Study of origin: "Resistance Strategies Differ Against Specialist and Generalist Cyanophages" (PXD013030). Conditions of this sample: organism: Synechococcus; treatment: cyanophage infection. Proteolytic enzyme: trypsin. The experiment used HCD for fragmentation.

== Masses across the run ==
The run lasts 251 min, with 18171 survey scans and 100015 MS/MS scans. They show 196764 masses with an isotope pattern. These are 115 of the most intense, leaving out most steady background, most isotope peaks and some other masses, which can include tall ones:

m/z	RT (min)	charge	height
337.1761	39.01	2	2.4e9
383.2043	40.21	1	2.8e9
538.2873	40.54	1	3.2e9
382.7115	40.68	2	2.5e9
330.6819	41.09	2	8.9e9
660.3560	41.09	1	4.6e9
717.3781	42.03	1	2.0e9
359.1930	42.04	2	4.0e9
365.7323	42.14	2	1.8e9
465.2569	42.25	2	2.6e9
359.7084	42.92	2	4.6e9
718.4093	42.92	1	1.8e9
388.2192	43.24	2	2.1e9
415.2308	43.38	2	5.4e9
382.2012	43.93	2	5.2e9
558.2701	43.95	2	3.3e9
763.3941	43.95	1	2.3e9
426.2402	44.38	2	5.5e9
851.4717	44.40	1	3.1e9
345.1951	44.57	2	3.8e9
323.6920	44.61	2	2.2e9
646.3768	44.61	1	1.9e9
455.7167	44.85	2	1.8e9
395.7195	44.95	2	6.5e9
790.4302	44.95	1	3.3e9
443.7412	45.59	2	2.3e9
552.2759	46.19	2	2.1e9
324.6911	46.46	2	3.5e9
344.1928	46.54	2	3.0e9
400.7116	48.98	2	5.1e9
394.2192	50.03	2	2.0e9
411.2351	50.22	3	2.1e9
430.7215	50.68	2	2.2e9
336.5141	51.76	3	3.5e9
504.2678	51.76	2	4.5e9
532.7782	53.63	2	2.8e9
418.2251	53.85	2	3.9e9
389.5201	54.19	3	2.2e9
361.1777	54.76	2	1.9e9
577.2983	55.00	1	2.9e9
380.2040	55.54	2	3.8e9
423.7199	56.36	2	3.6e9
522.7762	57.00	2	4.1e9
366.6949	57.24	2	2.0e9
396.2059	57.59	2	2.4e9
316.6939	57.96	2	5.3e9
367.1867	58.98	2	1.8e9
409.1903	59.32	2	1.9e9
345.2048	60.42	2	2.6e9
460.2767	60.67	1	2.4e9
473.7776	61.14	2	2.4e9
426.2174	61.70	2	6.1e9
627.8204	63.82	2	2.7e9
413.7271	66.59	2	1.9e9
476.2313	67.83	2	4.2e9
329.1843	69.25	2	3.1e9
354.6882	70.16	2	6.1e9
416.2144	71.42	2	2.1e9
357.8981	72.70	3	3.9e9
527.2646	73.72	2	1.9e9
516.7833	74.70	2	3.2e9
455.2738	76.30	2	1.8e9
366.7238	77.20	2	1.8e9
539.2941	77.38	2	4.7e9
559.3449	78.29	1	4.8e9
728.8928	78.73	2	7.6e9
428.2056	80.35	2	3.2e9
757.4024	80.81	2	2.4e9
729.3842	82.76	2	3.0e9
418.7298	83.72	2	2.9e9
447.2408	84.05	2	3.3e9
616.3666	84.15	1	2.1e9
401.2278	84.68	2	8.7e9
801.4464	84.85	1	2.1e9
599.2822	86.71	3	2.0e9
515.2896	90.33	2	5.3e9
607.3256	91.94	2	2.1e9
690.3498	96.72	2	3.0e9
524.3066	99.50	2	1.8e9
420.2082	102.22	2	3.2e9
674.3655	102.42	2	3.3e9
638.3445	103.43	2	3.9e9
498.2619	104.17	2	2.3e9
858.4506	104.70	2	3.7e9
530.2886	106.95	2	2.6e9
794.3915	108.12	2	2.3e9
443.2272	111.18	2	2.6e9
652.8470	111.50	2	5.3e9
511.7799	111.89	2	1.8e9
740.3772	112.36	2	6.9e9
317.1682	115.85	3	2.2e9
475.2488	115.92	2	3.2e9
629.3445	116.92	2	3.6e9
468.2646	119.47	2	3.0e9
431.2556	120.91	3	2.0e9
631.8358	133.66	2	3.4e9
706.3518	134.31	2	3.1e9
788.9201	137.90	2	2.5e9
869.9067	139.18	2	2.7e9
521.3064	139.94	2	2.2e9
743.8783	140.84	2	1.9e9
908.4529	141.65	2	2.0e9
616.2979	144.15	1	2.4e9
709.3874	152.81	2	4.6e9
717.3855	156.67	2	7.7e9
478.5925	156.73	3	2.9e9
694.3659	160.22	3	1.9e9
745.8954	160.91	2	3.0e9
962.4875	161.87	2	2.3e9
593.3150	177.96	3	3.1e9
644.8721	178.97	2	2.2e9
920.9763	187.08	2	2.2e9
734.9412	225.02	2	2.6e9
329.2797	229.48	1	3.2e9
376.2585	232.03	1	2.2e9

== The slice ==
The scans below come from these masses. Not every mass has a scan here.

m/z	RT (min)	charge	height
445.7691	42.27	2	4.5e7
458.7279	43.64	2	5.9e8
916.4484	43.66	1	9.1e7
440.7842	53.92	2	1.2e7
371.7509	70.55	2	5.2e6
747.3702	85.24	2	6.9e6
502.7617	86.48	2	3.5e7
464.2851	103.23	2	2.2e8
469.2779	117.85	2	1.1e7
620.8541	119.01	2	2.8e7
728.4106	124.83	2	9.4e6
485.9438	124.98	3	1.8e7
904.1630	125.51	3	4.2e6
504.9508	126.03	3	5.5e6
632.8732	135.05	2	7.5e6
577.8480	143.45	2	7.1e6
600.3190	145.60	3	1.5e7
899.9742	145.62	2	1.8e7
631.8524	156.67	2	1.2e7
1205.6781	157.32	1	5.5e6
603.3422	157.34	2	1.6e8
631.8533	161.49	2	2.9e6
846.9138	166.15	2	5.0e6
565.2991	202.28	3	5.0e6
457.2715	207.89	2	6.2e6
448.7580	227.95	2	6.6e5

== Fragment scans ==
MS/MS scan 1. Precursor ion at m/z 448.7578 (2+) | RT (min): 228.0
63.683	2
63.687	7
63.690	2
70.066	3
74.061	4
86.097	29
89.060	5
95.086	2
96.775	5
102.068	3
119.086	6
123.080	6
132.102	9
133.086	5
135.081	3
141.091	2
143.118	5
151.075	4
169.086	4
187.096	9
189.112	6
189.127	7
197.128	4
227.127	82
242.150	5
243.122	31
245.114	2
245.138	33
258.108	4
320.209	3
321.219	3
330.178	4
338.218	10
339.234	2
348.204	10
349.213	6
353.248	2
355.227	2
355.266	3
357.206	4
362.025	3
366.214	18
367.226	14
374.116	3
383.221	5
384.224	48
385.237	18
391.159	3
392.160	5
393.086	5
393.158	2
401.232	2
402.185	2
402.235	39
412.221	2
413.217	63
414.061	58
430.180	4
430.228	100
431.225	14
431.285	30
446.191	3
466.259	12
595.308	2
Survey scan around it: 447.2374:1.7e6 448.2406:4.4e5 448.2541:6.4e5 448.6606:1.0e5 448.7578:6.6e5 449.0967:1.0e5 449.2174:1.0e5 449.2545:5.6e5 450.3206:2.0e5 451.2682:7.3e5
Possible peptides:
1) [Gln->pyro-Glu]-QLLQELGL [very likely, 90%]
Ions assigned: 86.097 -> imm. L/I | 466.259 -> b_4 | 132.102 -> y_1 | 189.127 -> y_2 | 197.128 -> a_2 | 595.308 -> b_5

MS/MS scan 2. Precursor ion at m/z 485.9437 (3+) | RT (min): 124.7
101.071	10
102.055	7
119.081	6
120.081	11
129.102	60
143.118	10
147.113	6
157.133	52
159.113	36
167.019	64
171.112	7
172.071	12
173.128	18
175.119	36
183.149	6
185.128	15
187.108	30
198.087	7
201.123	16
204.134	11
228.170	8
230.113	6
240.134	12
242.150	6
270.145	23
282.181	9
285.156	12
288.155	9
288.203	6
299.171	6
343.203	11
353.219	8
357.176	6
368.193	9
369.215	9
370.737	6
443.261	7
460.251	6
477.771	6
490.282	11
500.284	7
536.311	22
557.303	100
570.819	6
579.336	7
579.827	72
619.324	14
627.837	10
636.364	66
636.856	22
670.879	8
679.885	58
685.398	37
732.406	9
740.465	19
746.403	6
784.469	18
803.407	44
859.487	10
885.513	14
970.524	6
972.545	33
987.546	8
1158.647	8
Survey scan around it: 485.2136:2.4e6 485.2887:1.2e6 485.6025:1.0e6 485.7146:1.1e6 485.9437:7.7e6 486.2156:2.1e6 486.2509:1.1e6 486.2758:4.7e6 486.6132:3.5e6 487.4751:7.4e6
Possible peptides:
1) ALNGIQLDKDLAGK [very likely, 90%]
Ions assigned: 129.102 -> y_1-H2O | 157.133 -> a_2 | 187.108 -> y_2-NH3 | 185.128 -> b_2 | 204.134 -> y_2 | 859.487 -> y_8 | 627.837 -> y_12-NH3^2 | 101.071 -> imm. Q | 987.546 -> y_9 | 746.403 -> y_7 | 147.113 -> y_1 | 299.171 -> b_3 | 970.524 -> y_9-NH3 | 570.819 -> y_11-NH3^2

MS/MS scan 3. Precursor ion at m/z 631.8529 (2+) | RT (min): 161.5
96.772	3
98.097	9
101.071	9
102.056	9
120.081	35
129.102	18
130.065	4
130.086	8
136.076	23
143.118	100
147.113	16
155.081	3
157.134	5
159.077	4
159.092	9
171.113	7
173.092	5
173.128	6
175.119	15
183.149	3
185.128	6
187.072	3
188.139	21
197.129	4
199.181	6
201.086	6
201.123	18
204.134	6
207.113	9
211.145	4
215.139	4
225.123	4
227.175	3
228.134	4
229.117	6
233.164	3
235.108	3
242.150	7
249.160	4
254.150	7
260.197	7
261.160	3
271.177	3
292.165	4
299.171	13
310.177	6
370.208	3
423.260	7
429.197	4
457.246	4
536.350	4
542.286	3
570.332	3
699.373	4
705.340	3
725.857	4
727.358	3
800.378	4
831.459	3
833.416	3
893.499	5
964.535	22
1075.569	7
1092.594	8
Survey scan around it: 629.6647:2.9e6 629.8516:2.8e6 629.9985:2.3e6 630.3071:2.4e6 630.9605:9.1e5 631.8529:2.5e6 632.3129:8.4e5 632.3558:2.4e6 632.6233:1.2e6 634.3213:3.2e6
Possible peptides:
1) [Carbamidomethyl]-IQADEILYLK [very likely, 90%]
Ions assigned: 143.118 -> a_1 | 136.076 -> imm. Y | 964.535 -> y_8 | 129.102 -> y_1-H2O | 147.113 -> y_1 | 299.171 -> b_2 | 102.056 -> imm. E | 101.071 -> imm. Q | 130.086 -> y_1-NH3 | 1092.594 -> y_9 | 423.260 -> y_3 | 1075.569 -> y_9-NH3 | 260.197 -> y_2 | 171.113 -> b_1 | 199.181 -> int(IL-CO) | 893.499 -> y_7 | 536.350 -> y_4 | 429.197 -> int(ADEI) | 159.077 -> int(AD-CO) | 187.072 -> int(AD) | 370.208 -> b_3 | 271.177 -> a_2 | 227.175 -> int(IL) | 727.358 -> b_6

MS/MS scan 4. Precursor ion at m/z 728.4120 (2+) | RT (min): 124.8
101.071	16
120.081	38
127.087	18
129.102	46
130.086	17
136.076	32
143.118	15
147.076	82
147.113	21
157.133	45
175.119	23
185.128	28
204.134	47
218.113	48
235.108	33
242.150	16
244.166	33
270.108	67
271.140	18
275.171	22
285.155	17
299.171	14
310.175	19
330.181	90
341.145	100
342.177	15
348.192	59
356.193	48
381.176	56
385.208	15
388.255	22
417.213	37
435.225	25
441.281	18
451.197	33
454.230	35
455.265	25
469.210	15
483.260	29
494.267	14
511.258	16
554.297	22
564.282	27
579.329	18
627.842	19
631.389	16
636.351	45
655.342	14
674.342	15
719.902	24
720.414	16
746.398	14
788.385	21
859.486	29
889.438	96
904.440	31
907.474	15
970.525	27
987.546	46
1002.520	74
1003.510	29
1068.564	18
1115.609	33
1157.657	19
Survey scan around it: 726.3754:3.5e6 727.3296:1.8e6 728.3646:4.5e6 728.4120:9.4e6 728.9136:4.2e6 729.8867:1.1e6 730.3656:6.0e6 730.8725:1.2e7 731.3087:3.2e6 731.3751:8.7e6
Same neutral mass as scan 2, in a different charge state and at about the same time. Shared peaks include that scan's b_2, b_3, y_1, y_2, y_7, y_8 and y_9.
Possible peptides:
1) ALNGIQLDKDLAGK [near certain, 99%]
Ions assigned: 356.193 -> b_4 | 204.134 -> y_2 | 129.102 -> y_1-H2O | 987.546 -> y_9 | 636.351 -> y_12^2 | 157.133 -> a_2 | 859.486 -> y_8 | 185.128 -> b_2 | 970.525 -> y_9-NH3 | 719.902 -> parent-NH3^2 | 275.171 -> y_3 | 388.255 -> y_4 | 147.113 -> y_1 | 1157.657 -> y_11 | 627.842 -> y_12-NH3^2 | 579.329 -> y_11^2 | 1068.564 -> b_10 | 285.155 -> int(LNG) | 130.086 -> y_1-NH3 | 101.071 -> imm. Q | 242.150 -> int(LAG) | 746.398 -> y_7 | 299.171 -> b_3
Likely also present: AAAGALITNTNSQPK (2+, m/z 728.89): 244.166 -> y_2 | 271.140 -> b_4 | 342.177 -> b_5 | 674.342 -> y_6 | 788.385 -> y_7 | 889.438 -> y_8 | 1002.520 -> y_9 | 1115.609 -> y_10

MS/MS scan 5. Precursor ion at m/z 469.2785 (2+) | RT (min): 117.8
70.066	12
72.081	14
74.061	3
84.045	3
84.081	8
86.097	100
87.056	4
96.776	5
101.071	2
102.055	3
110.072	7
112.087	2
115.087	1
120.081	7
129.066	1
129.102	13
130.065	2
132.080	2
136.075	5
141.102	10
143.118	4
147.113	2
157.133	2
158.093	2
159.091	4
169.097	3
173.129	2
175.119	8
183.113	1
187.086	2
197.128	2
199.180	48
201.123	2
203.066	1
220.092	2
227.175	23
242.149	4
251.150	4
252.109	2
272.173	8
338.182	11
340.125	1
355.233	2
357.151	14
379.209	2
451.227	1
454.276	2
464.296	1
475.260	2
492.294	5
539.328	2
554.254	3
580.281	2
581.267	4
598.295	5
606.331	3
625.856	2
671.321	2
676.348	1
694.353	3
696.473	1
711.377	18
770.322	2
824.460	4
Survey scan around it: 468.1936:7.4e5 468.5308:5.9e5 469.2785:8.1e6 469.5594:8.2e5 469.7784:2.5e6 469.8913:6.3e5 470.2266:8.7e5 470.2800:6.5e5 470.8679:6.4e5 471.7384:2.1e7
Possible peptides:
1) LLLQLHNS [near certain, 98%]
Ions assigned: 86.097 -> imm. L/I | 199.180 -> a_2 | 227.175 -> b_2 | 711.377 -> y_6 | 357.151 -> y_3 | 110.072 -> imm. H | 492.294 -> int(LQLH) | 598.295 -> y_5 | 251.150 -> int(LH) | 581.267 -> y_5-NH3 | 824.460 -> y_7 | 242.149 -> int(LQ) | 87.056 -> imm. N | 84.045 -> imm. Q-NH3 | 694.353 -> y_6-NH3 | 252.109 -> int(HN) | 101.071 -> imm. Q | 580.281 -> y_5-H2O | 379.209 -> int(QLH) | 355.233 -> int(LLQ) | 220.092 -> y_2 | 203.066 -> y_2-NH3 | 340.125 -> y_3-NH3

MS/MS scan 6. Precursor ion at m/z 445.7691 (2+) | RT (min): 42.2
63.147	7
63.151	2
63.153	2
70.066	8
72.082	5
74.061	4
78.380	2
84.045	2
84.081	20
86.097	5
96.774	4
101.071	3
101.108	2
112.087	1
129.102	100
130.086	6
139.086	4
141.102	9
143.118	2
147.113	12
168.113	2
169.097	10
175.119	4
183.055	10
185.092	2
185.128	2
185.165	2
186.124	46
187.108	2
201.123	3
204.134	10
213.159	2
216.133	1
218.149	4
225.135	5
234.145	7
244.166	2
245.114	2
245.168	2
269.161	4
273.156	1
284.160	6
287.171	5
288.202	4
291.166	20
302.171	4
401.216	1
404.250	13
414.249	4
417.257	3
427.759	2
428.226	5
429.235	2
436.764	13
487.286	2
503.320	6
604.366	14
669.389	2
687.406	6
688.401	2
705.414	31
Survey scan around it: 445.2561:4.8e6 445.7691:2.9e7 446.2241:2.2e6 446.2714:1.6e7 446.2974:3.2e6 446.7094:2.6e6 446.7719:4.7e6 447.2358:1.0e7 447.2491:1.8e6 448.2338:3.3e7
Possible peptides:
1) GKTTVISGK [near certain, 99%]
Ions assigned: 129.102 -> y_1-H2O | 186.124 -> b_2 | 705.414 -> y_7 | 84.081 -> imm. K-NH3 | 291.166 -> y_3 | 604.366 -> y_6 | 436.764 -> parent-H2O^2 | 404.250 -> y_4 | 147.113 -> y_1 | 169.097 -> b_2-NH3 | 204.134 -> y_2 | 503.320 -> y_5 | 687.406 -> b_7 | 130.086 -> y_1-NH3 | 284.160 -> int(TTV-H2O) | 287.171 -> b_3 | 86.097 -> imm. L/I | 72.082 -> imm. V | 74.061 -> imm. T | 302.171 -> int(TTV) | 269.161 -> b_3-H2O | 201.123 -> int(TV) | 417.257 -> y_8^2 | 168.113 -> b_2-H2O | 101.108 -> imm. K | 213.159 -> int(VI) | 187.108 -> y_2-NH3 | 669.389 -> b_7-H2O | 185.165 -> int(VI-CO) | 487.286 -> b_5 | 273.156 -> y_3-H2O

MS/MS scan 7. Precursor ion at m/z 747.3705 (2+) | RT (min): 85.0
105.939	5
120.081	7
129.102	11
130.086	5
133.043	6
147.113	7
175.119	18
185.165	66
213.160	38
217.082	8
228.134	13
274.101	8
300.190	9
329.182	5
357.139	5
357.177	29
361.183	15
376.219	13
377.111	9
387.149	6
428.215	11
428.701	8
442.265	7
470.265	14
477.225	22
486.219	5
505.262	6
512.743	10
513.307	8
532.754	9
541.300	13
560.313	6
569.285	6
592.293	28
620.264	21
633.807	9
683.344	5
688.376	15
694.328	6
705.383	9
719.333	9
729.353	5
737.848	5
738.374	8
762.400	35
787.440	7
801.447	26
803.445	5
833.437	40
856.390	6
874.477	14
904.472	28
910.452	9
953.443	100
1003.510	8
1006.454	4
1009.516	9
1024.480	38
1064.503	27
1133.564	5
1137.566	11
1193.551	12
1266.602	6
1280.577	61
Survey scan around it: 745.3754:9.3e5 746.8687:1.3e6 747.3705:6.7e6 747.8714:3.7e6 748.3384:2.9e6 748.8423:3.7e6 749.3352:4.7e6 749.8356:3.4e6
Possible peptides:
1) AGVEIAPHVGSDGER [near certain, 99%]
Ions assigned: 953.443 -> y_9 | 1024.480 -> y_10 | 357.177 -> b_4 | 477.225 -> y_9^2 | 620.264 -> y_6 | 175.119 -> y_1 | 361.183 -> y_3 | 470.265 -> b_5 | 874.477 -> b_9 | 541.300 -> b_6 | 228.134 -> b_3 | 1137.566 -> y_11 | 512.743 -> y_10^2 | 633.807 -> y_12^2 | 719.333 -> y_7 | 513.307 -> a_6 | 738.374 -> parent-H2O^2 | 428.701 -> y_8^2 | 442.265 -> a_5 | 1266.602 -> y_12 | 569.285 -> y_11^2 | 856.390 -> y_8 | 1133.564 -> b_12 | 683.344 -> y_13^2 | 329.182 -> a_4
Likely also present: GDVDVVQNDGHALR (2+, m/z 747.87): 387.149 -> b_4 | 486.219 -> b_5 | 910.452 -> y_8 | 1009.516 -> y_9

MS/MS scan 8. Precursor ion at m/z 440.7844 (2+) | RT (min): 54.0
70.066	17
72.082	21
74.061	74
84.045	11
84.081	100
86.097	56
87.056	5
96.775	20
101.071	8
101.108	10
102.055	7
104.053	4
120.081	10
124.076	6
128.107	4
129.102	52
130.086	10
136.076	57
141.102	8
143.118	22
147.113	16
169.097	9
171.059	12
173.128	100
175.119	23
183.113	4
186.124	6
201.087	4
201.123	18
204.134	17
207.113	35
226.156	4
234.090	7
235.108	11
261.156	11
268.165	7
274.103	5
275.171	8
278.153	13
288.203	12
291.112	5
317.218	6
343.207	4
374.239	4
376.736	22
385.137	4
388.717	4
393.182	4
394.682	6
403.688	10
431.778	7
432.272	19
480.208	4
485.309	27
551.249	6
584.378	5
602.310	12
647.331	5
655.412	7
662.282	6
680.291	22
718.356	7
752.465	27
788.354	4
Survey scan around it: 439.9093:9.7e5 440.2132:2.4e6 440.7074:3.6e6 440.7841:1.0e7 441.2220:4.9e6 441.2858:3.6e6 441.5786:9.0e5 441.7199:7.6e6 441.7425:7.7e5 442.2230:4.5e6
Possible peptides:
1) KPAVPLAGK [near certain, 99%]
Ions assigned: 84.081 -> imm. K-NH3 | 86.097 -> imm. L/I | 129.102 -> y_1-H2O | 485.309 -> y_5 | 752.465 -> y_8 | 376.736 -> y_8^2 | 72.082 -> imm. V | 432.272 -> parent-NH3^2 | 204.134 -> y_2 | 70.066 -> imm. P | 147.113 -> y_1 | 101.108 -> a_1 | 130.086 -> y_1-NH3 | 275.171 -> y_3 | 655.412 -> y_7 | 431.778 -> parent-H2O^2 | 268.165 -> int(PAV) | 186.124 -> y_2-H2O | 584.378 -> y_6 | 226.156 -> b_2

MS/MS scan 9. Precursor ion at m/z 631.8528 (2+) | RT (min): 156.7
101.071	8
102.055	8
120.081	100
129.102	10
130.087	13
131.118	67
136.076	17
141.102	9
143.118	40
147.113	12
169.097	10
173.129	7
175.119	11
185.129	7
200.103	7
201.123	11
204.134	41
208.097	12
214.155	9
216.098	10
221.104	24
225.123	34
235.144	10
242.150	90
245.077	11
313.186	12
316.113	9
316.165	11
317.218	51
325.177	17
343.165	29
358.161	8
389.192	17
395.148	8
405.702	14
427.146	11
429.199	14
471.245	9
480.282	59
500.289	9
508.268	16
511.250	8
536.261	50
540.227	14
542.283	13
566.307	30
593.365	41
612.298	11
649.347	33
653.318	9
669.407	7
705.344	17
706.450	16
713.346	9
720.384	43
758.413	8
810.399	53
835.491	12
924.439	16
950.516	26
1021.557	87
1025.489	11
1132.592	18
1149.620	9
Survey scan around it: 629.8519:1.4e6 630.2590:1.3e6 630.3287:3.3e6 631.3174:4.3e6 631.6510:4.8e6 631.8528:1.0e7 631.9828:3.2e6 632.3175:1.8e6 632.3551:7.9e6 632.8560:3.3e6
Possible peptides: no peptide assigned

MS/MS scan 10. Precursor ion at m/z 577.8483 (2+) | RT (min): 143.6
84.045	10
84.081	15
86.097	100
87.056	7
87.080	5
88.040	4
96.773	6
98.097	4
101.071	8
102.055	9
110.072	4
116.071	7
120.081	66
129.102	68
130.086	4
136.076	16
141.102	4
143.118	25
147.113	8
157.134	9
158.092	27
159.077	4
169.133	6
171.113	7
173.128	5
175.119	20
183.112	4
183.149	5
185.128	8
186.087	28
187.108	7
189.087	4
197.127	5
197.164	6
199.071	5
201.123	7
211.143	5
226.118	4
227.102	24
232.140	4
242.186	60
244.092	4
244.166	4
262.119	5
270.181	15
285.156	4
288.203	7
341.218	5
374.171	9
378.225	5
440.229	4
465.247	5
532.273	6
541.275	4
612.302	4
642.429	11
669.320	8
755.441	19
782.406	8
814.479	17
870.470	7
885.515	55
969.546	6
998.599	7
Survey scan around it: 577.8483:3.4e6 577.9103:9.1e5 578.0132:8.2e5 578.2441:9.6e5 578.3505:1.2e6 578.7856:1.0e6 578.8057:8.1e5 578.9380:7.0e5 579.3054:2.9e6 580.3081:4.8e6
Possible peptides:
1) [Carbamidomethyl]-VIAGDGALLLR [very likely, 85%]
2) none of these [long shot, 15%]
Ions assigned: 86.097 -> imm. L/I | 129.102 -> a_1 | 242.186 -> a_2 | 885.515 -> y_9 | 158.092 -> y_1-NH3 | 175.119 -> y_1 | 814.479 -> y_8 | 270.181 -> b_2 | 642.429 -> y_6 | 157.134 -> int(IA-CO) | 185.128 -> int(IA) | 998.599 -> y_10 | 288.203 -> y_2 | 341.218 -> b_3 | 244.092 -> int(AGD) | 88.040 -> imm. D

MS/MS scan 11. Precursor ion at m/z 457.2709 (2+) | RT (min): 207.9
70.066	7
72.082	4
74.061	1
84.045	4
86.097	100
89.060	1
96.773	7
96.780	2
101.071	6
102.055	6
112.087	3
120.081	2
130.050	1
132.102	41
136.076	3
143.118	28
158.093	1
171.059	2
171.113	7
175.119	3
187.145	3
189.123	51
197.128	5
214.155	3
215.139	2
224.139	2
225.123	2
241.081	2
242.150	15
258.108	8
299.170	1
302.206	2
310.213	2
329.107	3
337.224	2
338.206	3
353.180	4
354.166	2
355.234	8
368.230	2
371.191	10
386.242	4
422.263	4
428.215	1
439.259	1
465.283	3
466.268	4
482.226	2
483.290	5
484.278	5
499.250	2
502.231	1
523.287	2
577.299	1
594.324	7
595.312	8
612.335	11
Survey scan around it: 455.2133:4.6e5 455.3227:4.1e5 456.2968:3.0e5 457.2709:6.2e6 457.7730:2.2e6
Against scan 1, the neutral mass is about 17.03 Da heavier. Shared peaks include that scan's y_1 and y_2. Moved by the same mass: that scan's b_4 to 483.290, b_5 to 612.335.
Possible peptides:
1) QLLQELGL [near certain, 99%]
Ions assigned: 86.097 -> imm. L/I | 189.123 -> y_2 | 132.102 -> y_1 | 242.150 -> b_2 | 612.335 -> b_5 | 371.191 -> int(LQE) | 258.108 -> int(QE) | 355.234 -> b_3 | 595.312 -> b_5-NH3 | 594.324 -> b_5-H2O | 171.113 -> y_2-H2O | 101.071 -> a_1 | 102.055 -> imm. E | 484.278 -> int(LLQE) | 483.290 -> b_4 | 466.268 -> b_4-NH3 | 353.180 -> int(LQE-H2O) | 84.045 -> imm. E-H2O | 338.206 -> b_3-NH3 | 465.283 -> b_4-H2O | 214.155 -> a_2 | 225.123 -> b_2-NH3 | 337.224 -> b_3-H2O | 302.206 -> y_3 | 224.139 -> b_2-H2O | 428.215 -> int(QELG)

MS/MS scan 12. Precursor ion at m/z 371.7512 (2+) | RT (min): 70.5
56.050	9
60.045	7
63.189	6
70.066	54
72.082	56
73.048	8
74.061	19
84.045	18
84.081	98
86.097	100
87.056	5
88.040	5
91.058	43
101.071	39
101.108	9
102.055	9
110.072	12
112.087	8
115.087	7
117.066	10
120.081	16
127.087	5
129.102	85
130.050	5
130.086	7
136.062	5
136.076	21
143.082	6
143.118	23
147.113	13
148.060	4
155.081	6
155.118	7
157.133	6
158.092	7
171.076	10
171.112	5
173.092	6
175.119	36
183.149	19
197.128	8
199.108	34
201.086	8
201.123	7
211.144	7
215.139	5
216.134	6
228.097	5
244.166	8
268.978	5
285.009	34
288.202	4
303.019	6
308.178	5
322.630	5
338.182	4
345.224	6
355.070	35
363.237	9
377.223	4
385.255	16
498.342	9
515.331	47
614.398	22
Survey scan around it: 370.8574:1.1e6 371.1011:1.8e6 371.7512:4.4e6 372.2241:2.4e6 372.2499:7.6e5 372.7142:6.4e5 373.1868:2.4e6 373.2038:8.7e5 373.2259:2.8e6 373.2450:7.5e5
Possible peptides:
1) KVGLLGR [very likely, 95%]
Ions assigned: 86.097 -> imm. L/I | 84.081 -> imm. K-NH3 | 72.082 -> imm. V | 515.331 -> y_5 | 175.119 -> y_1 | 614.398 -> y_6 | 363.237 -> parent-NH3^2 | 101.108 -> a_1 | 112.087 -> imm. R-NH3 | 158.092 -> y_1-NH3 | 211.144 -> b_2-NH3 | 345.224 -> y_3

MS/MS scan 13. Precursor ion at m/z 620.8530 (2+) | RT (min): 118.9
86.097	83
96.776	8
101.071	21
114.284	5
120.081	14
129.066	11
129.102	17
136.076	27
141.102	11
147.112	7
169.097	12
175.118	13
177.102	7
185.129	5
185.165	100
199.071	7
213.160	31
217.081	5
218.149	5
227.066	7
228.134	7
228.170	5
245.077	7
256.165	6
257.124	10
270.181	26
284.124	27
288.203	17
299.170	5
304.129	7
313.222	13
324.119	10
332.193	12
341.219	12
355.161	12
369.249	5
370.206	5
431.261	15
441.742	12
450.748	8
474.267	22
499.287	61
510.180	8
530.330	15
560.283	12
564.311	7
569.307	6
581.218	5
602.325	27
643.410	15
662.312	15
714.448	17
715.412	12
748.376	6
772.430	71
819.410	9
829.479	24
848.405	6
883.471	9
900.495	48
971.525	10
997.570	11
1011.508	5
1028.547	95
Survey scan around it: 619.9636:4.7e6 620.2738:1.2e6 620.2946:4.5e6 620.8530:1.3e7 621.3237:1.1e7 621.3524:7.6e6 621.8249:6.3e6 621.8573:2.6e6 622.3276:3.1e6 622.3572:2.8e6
Possible peptides:
1) LVGAQGLQGELR [near certain, 99%]
Ions assigned: 185.165 -> a_2 | 1028.547 -> y_10 | 86.097 -> imm. L/I | 772.430 -> y_7 | 900.495 -> y_8 | 213.160 -> b_2 | 602.325 -> y_5 | 270.181 -> b_3 | 474.267 -> y_4 | 101.071 -> imm. Q | 288.203 -> y_2 | 313.222 -> a_4 | 175.118 -> y_1 | 441.742 -> y_8-H2O^2 | 341.219 -> b_4 | 715.412 -> y_6 | 129.066 -> int(GA) | 971.525 -> y_9 | 257.124 -> int(GAQ) | 450.748 -> y_8^2 | 228.134 -> int(VGA) | 564.311 -> y_11^2 | 299.170 -> int(QGL) | 370.206 -> int(AQGL)

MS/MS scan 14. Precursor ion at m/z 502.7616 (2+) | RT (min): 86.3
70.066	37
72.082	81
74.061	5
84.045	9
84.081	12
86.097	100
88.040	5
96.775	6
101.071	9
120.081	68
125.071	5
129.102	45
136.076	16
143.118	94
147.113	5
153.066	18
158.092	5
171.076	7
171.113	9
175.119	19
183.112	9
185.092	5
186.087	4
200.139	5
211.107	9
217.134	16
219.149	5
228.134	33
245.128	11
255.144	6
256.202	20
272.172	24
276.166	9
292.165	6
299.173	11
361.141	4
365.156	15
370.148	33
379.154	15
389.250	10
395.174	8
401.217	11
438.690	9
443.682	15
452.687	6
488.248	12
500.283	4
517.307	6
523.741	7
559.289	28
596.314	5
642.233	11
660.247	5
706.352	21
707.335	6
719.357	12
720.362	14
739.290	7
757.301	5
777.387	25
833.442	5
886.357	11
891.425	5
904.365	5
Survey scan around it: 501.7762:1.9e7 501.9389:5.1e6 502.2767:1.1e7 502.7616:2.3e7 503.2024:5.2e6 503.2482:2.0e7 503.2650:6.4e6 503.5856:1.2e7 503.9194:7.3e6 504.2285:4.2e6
Possible peptides:
1) LNAFASEPR [near certain, 99%]
Ions assigned: 86.097 -> imm. L/I | 120.081 -> imm. F | 70.066 -> imm. P | 228.134 -> b_2 | 559.289 -> y_5 | 777.387 -> y_7 | 272.172 -> y_2 | 706.352 -> y_6 | 175.119 -> y_1 | 488.248 -> y_4 | 299.173 -> b_3 | 401.217 -> y_3 | 84.045 -> imm. E-H2O | 211.107 -> b_2-NH3 | 255.144 -> y_2-NH3 | 891.425 -> y_8 | 158.092 -> y_1-NH3 | 200.139 -> a_2 | 186.087 -> int(NA)

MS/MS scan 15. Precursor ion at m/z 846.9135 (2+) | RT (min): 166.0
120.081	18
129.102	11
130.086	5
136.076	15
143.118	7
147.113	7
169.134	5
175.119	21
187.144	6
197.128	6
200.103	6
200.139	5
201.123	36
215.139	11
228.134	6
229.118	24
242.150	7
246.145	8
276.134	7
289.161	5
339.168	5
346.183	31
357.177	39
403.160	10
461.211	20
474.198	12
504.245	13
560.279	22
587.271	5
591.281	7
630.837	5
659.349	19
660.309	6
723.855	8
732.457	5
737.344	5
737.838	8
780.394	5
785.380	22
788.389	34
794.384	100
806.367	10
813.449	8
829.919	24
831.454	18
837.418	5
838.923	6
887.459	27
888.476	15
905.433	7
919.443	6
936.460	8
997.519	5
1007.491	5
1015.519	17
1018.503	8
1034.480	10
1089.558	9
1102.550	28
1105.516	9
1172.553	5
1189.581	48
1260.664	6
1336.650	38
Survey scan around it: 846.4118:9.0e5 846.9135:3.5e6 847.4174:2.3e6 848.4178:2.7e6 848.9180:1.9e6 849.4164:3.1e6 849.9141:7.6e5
Possible peptides:
1) DLQFSSQVEVVDGNR [near certain, 99%]
Ions assigned: 1189.581 -> y_11 | 357.177 -> b_3 | 1336.650 -> y_12 | 201.123 -> a_2 | 788.389 -> y_7 | 346.183 -> y_3 | 1102.550 -> y_10 | 887.459 -> y_8 | 229.118 -> b_2 | 560.279 -> y_5 | 175.119 -> y_1 | 461.211 -> y_4 | 659.349 -> y_6 | 120.081 -> imm. F | 1015.519 -> y_9 | 504.245 -> b_4 | 806.367 -> b_7 | 1034.480 -> b_9 | 723.855 -> y_13-H2O^2 | 905.433 -> b_8 | 591.281 -> b_5 | 276.134 -> int(QF) | 242.150 -> int(LQ) | 228.134 -> int(QV) | 289.161 -> y_2 | 780.394 -> y_14-H2O^2 | 339.168 -> b_3-H2O | 1172.553 -> y_11-NH3 | 200.139 -> int(QV-CO)

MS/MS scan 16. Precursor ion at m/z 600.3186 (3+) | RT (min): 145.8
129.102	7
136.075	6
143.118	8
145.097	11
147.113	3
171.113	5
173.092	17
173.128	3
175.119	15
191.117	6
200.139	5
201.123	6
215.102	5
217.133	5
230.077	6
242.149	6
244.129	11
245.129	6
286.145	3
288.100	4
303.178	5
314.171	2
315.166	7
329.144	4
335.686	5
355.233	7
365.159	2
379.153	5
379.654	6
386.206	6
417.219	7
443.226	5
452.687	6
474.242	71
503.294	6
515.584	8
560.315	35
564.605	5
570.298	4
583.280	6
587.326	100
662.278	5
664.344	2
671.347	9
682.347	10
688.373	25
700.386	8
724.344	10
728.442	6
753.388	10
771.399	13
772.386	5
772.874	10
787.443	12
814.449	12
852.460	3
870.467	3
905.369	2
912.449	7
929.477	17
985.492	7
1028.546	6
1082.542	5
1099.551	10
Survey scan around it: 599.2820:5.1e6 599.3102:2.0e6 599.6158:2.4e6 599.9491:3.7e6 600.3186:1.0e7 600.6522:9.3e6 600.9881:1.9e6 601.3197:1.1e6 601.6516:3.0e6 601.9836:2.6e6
Possible peptides:
1) TAAAQGTVAVDNILGQNR [near certain, 99%]
Ions assigned: 587.326 -> y_5 | 474.242 -> y_4 | 929.477 -> y_8 | 173.092 -> b_2 | 175.119 -> y_1 | 771.399 -> b_9 | 814.449 -> y_7 | 145.097 -> a_2 | 244.129 -> b_3 | 682.347 -> b_8-H2O | 753.388 -> b_9-H2O | 143.118 -> int(VA-CO) | 912.449 -> y_8-NH3 | 985.492 -> b_11 | 315.166 -> b_4 | 417.219 -> y_3 | 230.077 -> int(DN) | 201.123 -> int(TV) | 583.280 -> b_7-H2O | 386.206 -> int(QGTV) | 1028.546 -> y_9 | 171.113 -> int(VA) | 443.226 -> b_5 | 215.102 -> int(VD) | 329.144 -> int(VDN) | 570.298 -> y_5-NH3 | 173.128 -> int(TV-CO) | 870.467 -> b_10 | 852.460 -> b_10-H2O

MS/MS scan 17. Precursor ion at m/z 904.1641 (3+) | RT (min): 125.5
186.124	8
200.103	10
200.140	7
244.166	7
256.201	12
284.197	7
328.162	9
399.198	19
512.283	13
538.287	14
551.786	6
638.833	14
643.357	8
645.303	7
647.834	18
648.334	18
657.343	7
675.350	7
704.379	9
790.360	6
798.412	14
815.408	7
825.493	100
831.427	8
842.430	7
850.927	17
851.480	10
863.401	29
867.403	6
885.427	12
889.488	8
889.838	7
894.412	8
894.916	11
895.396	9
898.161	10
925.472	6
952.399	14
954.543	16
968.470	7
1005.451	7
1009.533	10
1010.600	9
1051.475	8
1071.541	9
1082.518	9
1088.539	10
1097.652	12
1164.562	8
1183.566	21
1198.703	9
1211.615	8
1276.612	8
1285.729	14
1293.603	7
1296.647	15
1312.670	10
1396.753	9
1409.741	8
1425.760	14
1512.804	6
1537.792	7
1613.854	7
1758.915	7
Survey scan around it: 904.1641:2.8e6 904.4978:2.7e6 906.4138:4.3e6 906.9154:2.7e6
Possible peptides:
1) [Carbamidomethyl]-LLVERPEDTTTLSTSGKPVVAVGQR [long shot, 35%]
2) none of these [likely, 65%]
Ions assigned: 825.493 -> y_8 | 648.334 -> b_11-NH3^2 | 647.834 -> b_11-H2O^2 | 850.927 -> b_15^2 | 1425.760 -> b_12 | 798.412 -> b_14-H2O^2 | 1285.729 -> y_13 | 256.201 -> a_2 | 1097.652 -> y_11 | 1009.533 -> b_8 | 1312.670 -> b_11 | 851.480 -> y_17^2 | 898.161 -> parent-H2O^3 | 1010.600 -> y_10 | 704.379 -> b_12-H2O^2 | 1198.703 -> y_12 | 643.357 -> y_13^2 | 186.124 -> int(GK) | 1211.615 -> b_10 | 1613.854 -> b_14 | 842.430 -> b_15-NH3^2 | 284.197 -> b_2 | 1512.804 -> b_13

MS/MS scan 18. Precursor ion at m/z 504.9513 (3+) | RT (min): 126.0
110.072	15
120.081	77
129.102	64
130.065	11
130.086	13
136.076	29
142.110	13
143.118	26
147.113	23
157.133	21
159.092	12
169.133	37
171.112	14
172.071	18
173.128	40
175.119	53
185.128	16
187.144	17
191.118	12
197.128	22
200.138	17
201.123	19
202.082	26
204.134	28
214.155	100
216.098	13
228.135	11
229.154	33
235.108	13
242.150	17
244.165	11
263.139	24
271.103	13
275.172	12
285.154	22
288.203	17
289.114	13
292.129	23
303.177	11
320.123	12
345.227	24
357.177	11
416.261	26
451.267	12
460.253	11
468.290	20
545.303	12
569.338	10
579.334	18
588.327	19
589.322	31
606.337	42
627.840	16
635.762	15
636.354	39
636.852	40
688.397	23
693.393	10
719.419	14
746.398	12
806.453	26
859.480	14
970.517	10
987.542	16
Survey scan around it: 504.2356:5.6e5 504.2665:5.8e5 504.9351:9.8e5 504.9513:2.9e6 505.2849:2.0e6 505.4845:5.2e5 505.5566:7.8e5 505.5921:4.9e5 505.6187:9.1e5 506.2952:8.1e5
Possible peptides: not identified

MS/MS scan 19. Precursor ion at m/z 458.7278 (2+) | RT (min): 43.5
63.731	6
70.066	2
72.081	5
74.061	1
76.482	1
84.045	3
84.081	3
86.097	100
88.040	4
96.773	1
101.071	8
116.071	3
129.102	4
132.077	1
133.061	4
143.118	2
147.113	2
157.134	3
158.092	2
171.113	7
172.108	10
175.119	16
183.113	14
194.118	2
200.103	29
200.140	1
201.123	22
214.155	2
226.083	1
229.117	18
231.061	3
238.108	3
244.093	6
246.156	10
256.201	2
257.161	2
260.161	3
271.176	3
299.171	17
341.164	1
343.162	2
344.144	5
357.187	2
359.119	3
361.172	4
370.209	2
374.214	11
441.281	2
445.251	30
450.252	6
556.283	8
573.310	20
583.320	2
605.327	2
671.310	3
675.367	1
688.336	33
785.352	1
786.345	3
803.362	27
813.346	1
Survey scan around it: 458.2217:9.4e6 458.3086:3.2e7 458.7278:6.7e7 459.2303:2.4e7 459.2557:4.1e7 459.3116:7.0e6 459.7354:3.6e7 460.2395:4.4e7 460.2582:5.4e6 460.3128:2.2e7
Possible peptides:
1) LDDQAQAR [near certain, 99%]
Ions assigned: 86.097 -> imm. L/I | 688.336 -> y_6 | 445.251 -> y_4 | 200.103 -> int(QA) | 803.362 -> y_7 | 201.123 -> a_2 | 573.310 -> y_5 | 229.117 -> b_2 | 175.119 -> y_1 | 374.214 -> y_3 | 246.156 -> y_2 | 172.108 -> int(QA-CO) | 101.071 -> imm. Q | 556.283 -> y_5-NH3 | 244.093 -> int(DQ) | 344.144 -> b_3 | 88.040 -> imm. D | 84.045 -> imm. Q-NH3 | 231.061 -> int(DD) | 359.119 -> int(DDQ) | 357.187 -> y_3-NH3 | 158.092 -> y_1-NH3 | 785.352 -> y_7-H2O

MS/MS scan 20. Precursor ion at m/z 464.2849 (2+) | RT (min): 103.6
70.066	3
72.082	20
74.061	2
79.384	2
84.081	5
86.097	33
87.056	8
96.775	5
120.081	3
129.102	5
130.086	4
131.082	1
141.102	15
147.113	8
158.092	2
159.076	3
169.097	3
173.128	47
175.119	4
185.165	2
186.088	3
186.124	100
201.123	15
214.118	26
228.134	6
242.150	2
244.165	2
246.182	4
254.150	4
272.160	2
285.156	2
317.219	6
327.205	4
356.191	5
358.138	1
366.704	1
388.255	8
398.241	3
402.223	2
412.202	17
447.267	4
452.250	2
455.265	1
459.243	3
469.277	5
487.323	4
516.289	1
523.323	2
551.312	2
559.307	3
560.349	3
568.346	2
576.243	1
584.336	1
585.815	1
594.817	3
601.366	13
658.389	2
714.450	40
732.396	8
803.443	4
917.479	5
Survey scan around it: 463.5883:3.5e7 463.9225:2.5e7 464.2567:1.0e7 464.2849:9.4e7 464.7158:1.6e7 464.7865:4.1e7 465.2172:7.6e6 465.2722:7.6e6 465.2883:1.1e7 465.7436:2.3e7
Possible peptides:
1) [Carbamidomethyl]-GVLNVAAVK [likely, 70%]
2) none of these [long shot, 30%]
Ions assigned: 186.124 -> a_2 | 714.450 -> y_7 | 86.097 -> imm. L/I | 214.118 -> b_2 | 72.082 -> imm. V | 601.366 -> y_6 | 388.255 -> y_4 | 87.056 -> a_1 | 147.113 -> y_1 | 228.134 -> int(LN) | 317.219 -> y_3 | 129.102 -> y_1-H2O | 84.081 -> imm. K-NH3 | 356.191 -> int(NVAA) | 487.323 -> y_5 | 327.205 -> b_3 | 130.086 -> y_1-NH3 | 246.182 -> y_2 | 398.241 -> int(LNVA) | 244.165 -> y_5^2 | 242.150 -> int(VAA) | 285.156 -> int(NVA) | 584.336 -> y_6-NH3

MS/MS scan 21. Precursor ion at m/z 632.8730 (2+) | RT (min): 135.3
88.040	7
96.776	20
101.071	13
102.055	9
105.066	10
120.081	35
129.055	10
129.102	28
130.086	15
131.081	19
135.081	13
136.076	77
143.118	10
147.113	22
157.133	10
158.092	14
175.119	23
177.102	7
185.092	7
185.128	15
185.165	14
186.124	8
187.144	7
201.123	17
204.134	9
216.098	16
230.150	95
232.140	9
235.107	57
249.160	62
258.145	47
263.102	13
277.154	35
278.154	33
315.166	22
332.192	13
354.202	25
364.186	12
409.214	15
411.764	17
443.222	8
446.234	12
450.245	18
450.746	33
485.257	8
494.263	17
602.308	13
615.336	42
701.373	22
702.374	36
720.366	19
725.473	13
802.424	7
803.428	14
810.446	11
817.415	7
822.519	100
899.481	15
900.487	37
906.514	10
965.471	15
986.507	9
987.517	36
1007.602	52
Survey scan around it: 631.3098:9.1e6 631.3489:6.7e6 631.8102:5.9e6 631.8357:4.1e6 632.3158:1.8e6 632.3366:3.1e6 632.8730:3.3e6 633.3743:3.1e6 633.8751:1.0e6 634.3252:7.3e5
Possible peptides: unidentified

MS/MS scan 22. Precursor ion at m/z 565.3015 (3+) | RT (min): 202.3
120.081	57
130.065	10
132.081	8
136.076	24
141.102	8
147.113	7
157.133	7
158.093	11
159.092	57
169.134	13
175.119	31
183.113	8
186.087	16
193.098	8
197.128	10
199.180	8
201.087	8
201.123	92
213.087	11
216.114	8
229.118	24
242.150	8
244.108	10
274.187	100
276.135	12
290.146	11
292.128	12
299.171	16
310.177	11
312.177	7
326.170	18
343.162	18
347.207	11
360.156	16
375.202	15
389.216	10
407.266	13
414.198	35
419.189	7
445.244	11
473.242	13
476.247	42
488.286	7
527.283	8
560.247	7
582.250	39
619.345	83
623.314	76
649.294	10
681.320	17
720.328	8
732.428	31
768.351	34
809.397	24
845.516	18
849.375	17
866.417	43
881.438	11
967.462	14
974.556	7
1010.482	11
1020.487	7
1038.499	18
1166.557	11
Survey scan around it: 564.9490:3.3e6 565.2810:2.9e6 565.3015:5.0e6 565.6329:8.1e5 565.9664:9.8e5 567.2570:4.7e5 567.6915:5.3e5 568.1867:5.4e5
Possible peptides:
1) YQAGASAAEILPDFLK [very likely, 90%]
Ions assigned: 619.345 -> y_5 | 120.081 -> imm. F | 732.428 -> y_6 | 136.076 -> imm. Y | 326.170 -> int(LPD) | 845.516 -> y_7 | 849.375 -> b_9 | 360.156 -> int(PDF) | 407.266 -> y_3 | 473.242 -> int(LPDF) | 292.128 -> b_2 | 310.177 -> y_5^2 | 649.294 -> b_7 | 720.328 -> b_8 | 560.247 -> b_6-H2O | 974.556 -> y_8 | 147.113 -> y_1
Likely also present: AGFVIPVEISVYEDR (3+, m/z 565.30): 175.119 -> y_1 | 276.135 -> b_3 | 290.146 -> y_2 | 375.202 -> b_4 | 419.189 -> y_3 | 488.286 -> b_5 | 582.250 -> y_4 | 681.320 -> y_5 | 768.351 -> y_6 | 881.438 -> y_7 | 1010.482 -> y_8

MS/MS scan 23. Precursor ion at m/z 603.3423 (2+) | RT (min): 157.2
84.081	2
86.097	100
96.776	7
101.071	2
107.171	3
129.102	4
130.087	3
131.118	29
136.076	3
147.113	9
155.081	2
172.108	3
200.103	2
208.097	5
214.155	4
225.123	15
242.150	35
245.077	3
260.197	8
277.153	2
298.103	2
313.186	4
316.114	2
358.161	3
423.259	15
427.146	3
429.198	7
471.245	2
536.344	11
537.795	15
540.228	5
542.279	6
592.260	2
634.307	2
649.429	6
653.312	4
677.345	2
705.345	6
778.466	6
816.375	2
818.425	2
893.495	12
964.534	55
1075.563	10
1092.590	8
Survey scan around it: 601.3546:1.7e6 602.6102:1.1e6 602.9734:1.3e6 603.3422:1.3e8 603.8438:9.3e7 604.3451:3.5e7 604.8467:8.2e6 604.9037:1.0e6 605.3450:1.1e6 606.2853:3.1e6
Against scan 3, the neutral mass is about 57.02 Da lighter. Recurring here: scan 3's y_1, y_2, y_3, y_4, y_7, y_8 and y_9. Moved by the same mass: that scan's b_2 to 242.150, b_3 to 313.186.
Possible peptides:
1) IQADEILYLK [near certain, 99%]
Ions assigned: 86.097 -> imm. L/I | 964.534 -> y_8 | 242.150 -> b_2 | 225.123 -> b_2-NH3 | 423.259 -> y_3 | 537.795 -> y_9-H2O^2 | 893.495 -> y_7 | 536.344 -> y_4 | 1075.563 -> y_9-NH3 | 147.113 -> y_1 | 260.197 -> y_2 | 1092.590 -> y_9 | 429.198 -> int(ADEI) | 649.429 -> y_5 | 778.466 -> y_6 | 540.228 -> b_5-NH3 | 313.186 -> b_3 | 653.312 -> b_6-NH3 | 129.102 -> y_1-H2O | 214.155 -> a_2 | 245.077 -> int(DE) | 130.087 -> y_1-NH3 | 172.108 -> int(QA-CO) | 358.161 -> int(DEI) | 136.076 -> imm. Y | 316.114 -> int(ADE) | 471.245 -> int(DEIL) | 84.081 -> imm. K-NH3 | 298.103 -> int(ADE-H2O) | 277.153 -> int(LY) | 200.103 -> int(QA) | 101.071 -> imm. Q

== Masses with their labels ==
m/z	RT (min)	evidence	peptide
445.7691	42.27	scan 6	GKTTVISGK
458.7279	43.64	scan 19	LDDQAQAR
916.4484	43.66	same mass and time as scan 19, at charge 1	LDDQAQAR
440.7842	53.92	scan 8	KPAVPLAGK
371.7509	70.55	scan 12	KVGLLGR
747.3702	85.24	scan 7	AGVEIAPHVGSDGER
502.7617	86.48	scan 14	LNAFASEPR
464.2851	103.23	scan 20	[Carbamidomethyl]-GVLNVAAVK (uncertain)
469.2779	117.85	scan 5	LLLQLHNS
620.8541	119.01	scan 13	LVGAQGLQGELR
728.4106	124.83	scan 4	ALNGIQLDKDLAGK
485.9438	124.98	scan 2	ALNGIQLDKDLAGK
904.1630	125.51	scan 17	[Carbamidomethyl]-LLVERPEDTTTLSTSGKPVVAVGQR (only a guess)
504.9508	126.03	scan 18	unassigned
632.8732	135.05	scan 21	unassigned
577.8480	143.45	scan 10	[Carbamidomethyl]-VIAGDGALLLR
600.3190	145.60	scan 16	TAAAQGTVAVDNILGQNR
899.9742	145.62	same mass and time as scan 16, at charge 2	TAAAQGTVAVDNILGQNR
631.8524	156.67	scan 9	unassigned
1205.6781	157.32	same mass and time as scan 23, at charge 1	IQADEILYLK
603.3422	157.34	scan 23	IQADEILYLK
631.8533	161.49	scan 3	[Carbamidomethyl]-IQADEILYLK
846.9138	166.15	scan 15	DLQFSSQVEVVDGNR
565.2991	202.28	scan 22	YQAGASAAEILPDFLK
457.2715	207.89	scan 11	QLLQELGL
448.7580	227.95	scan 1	[Gln->pyro-Glu]-QLLQELGL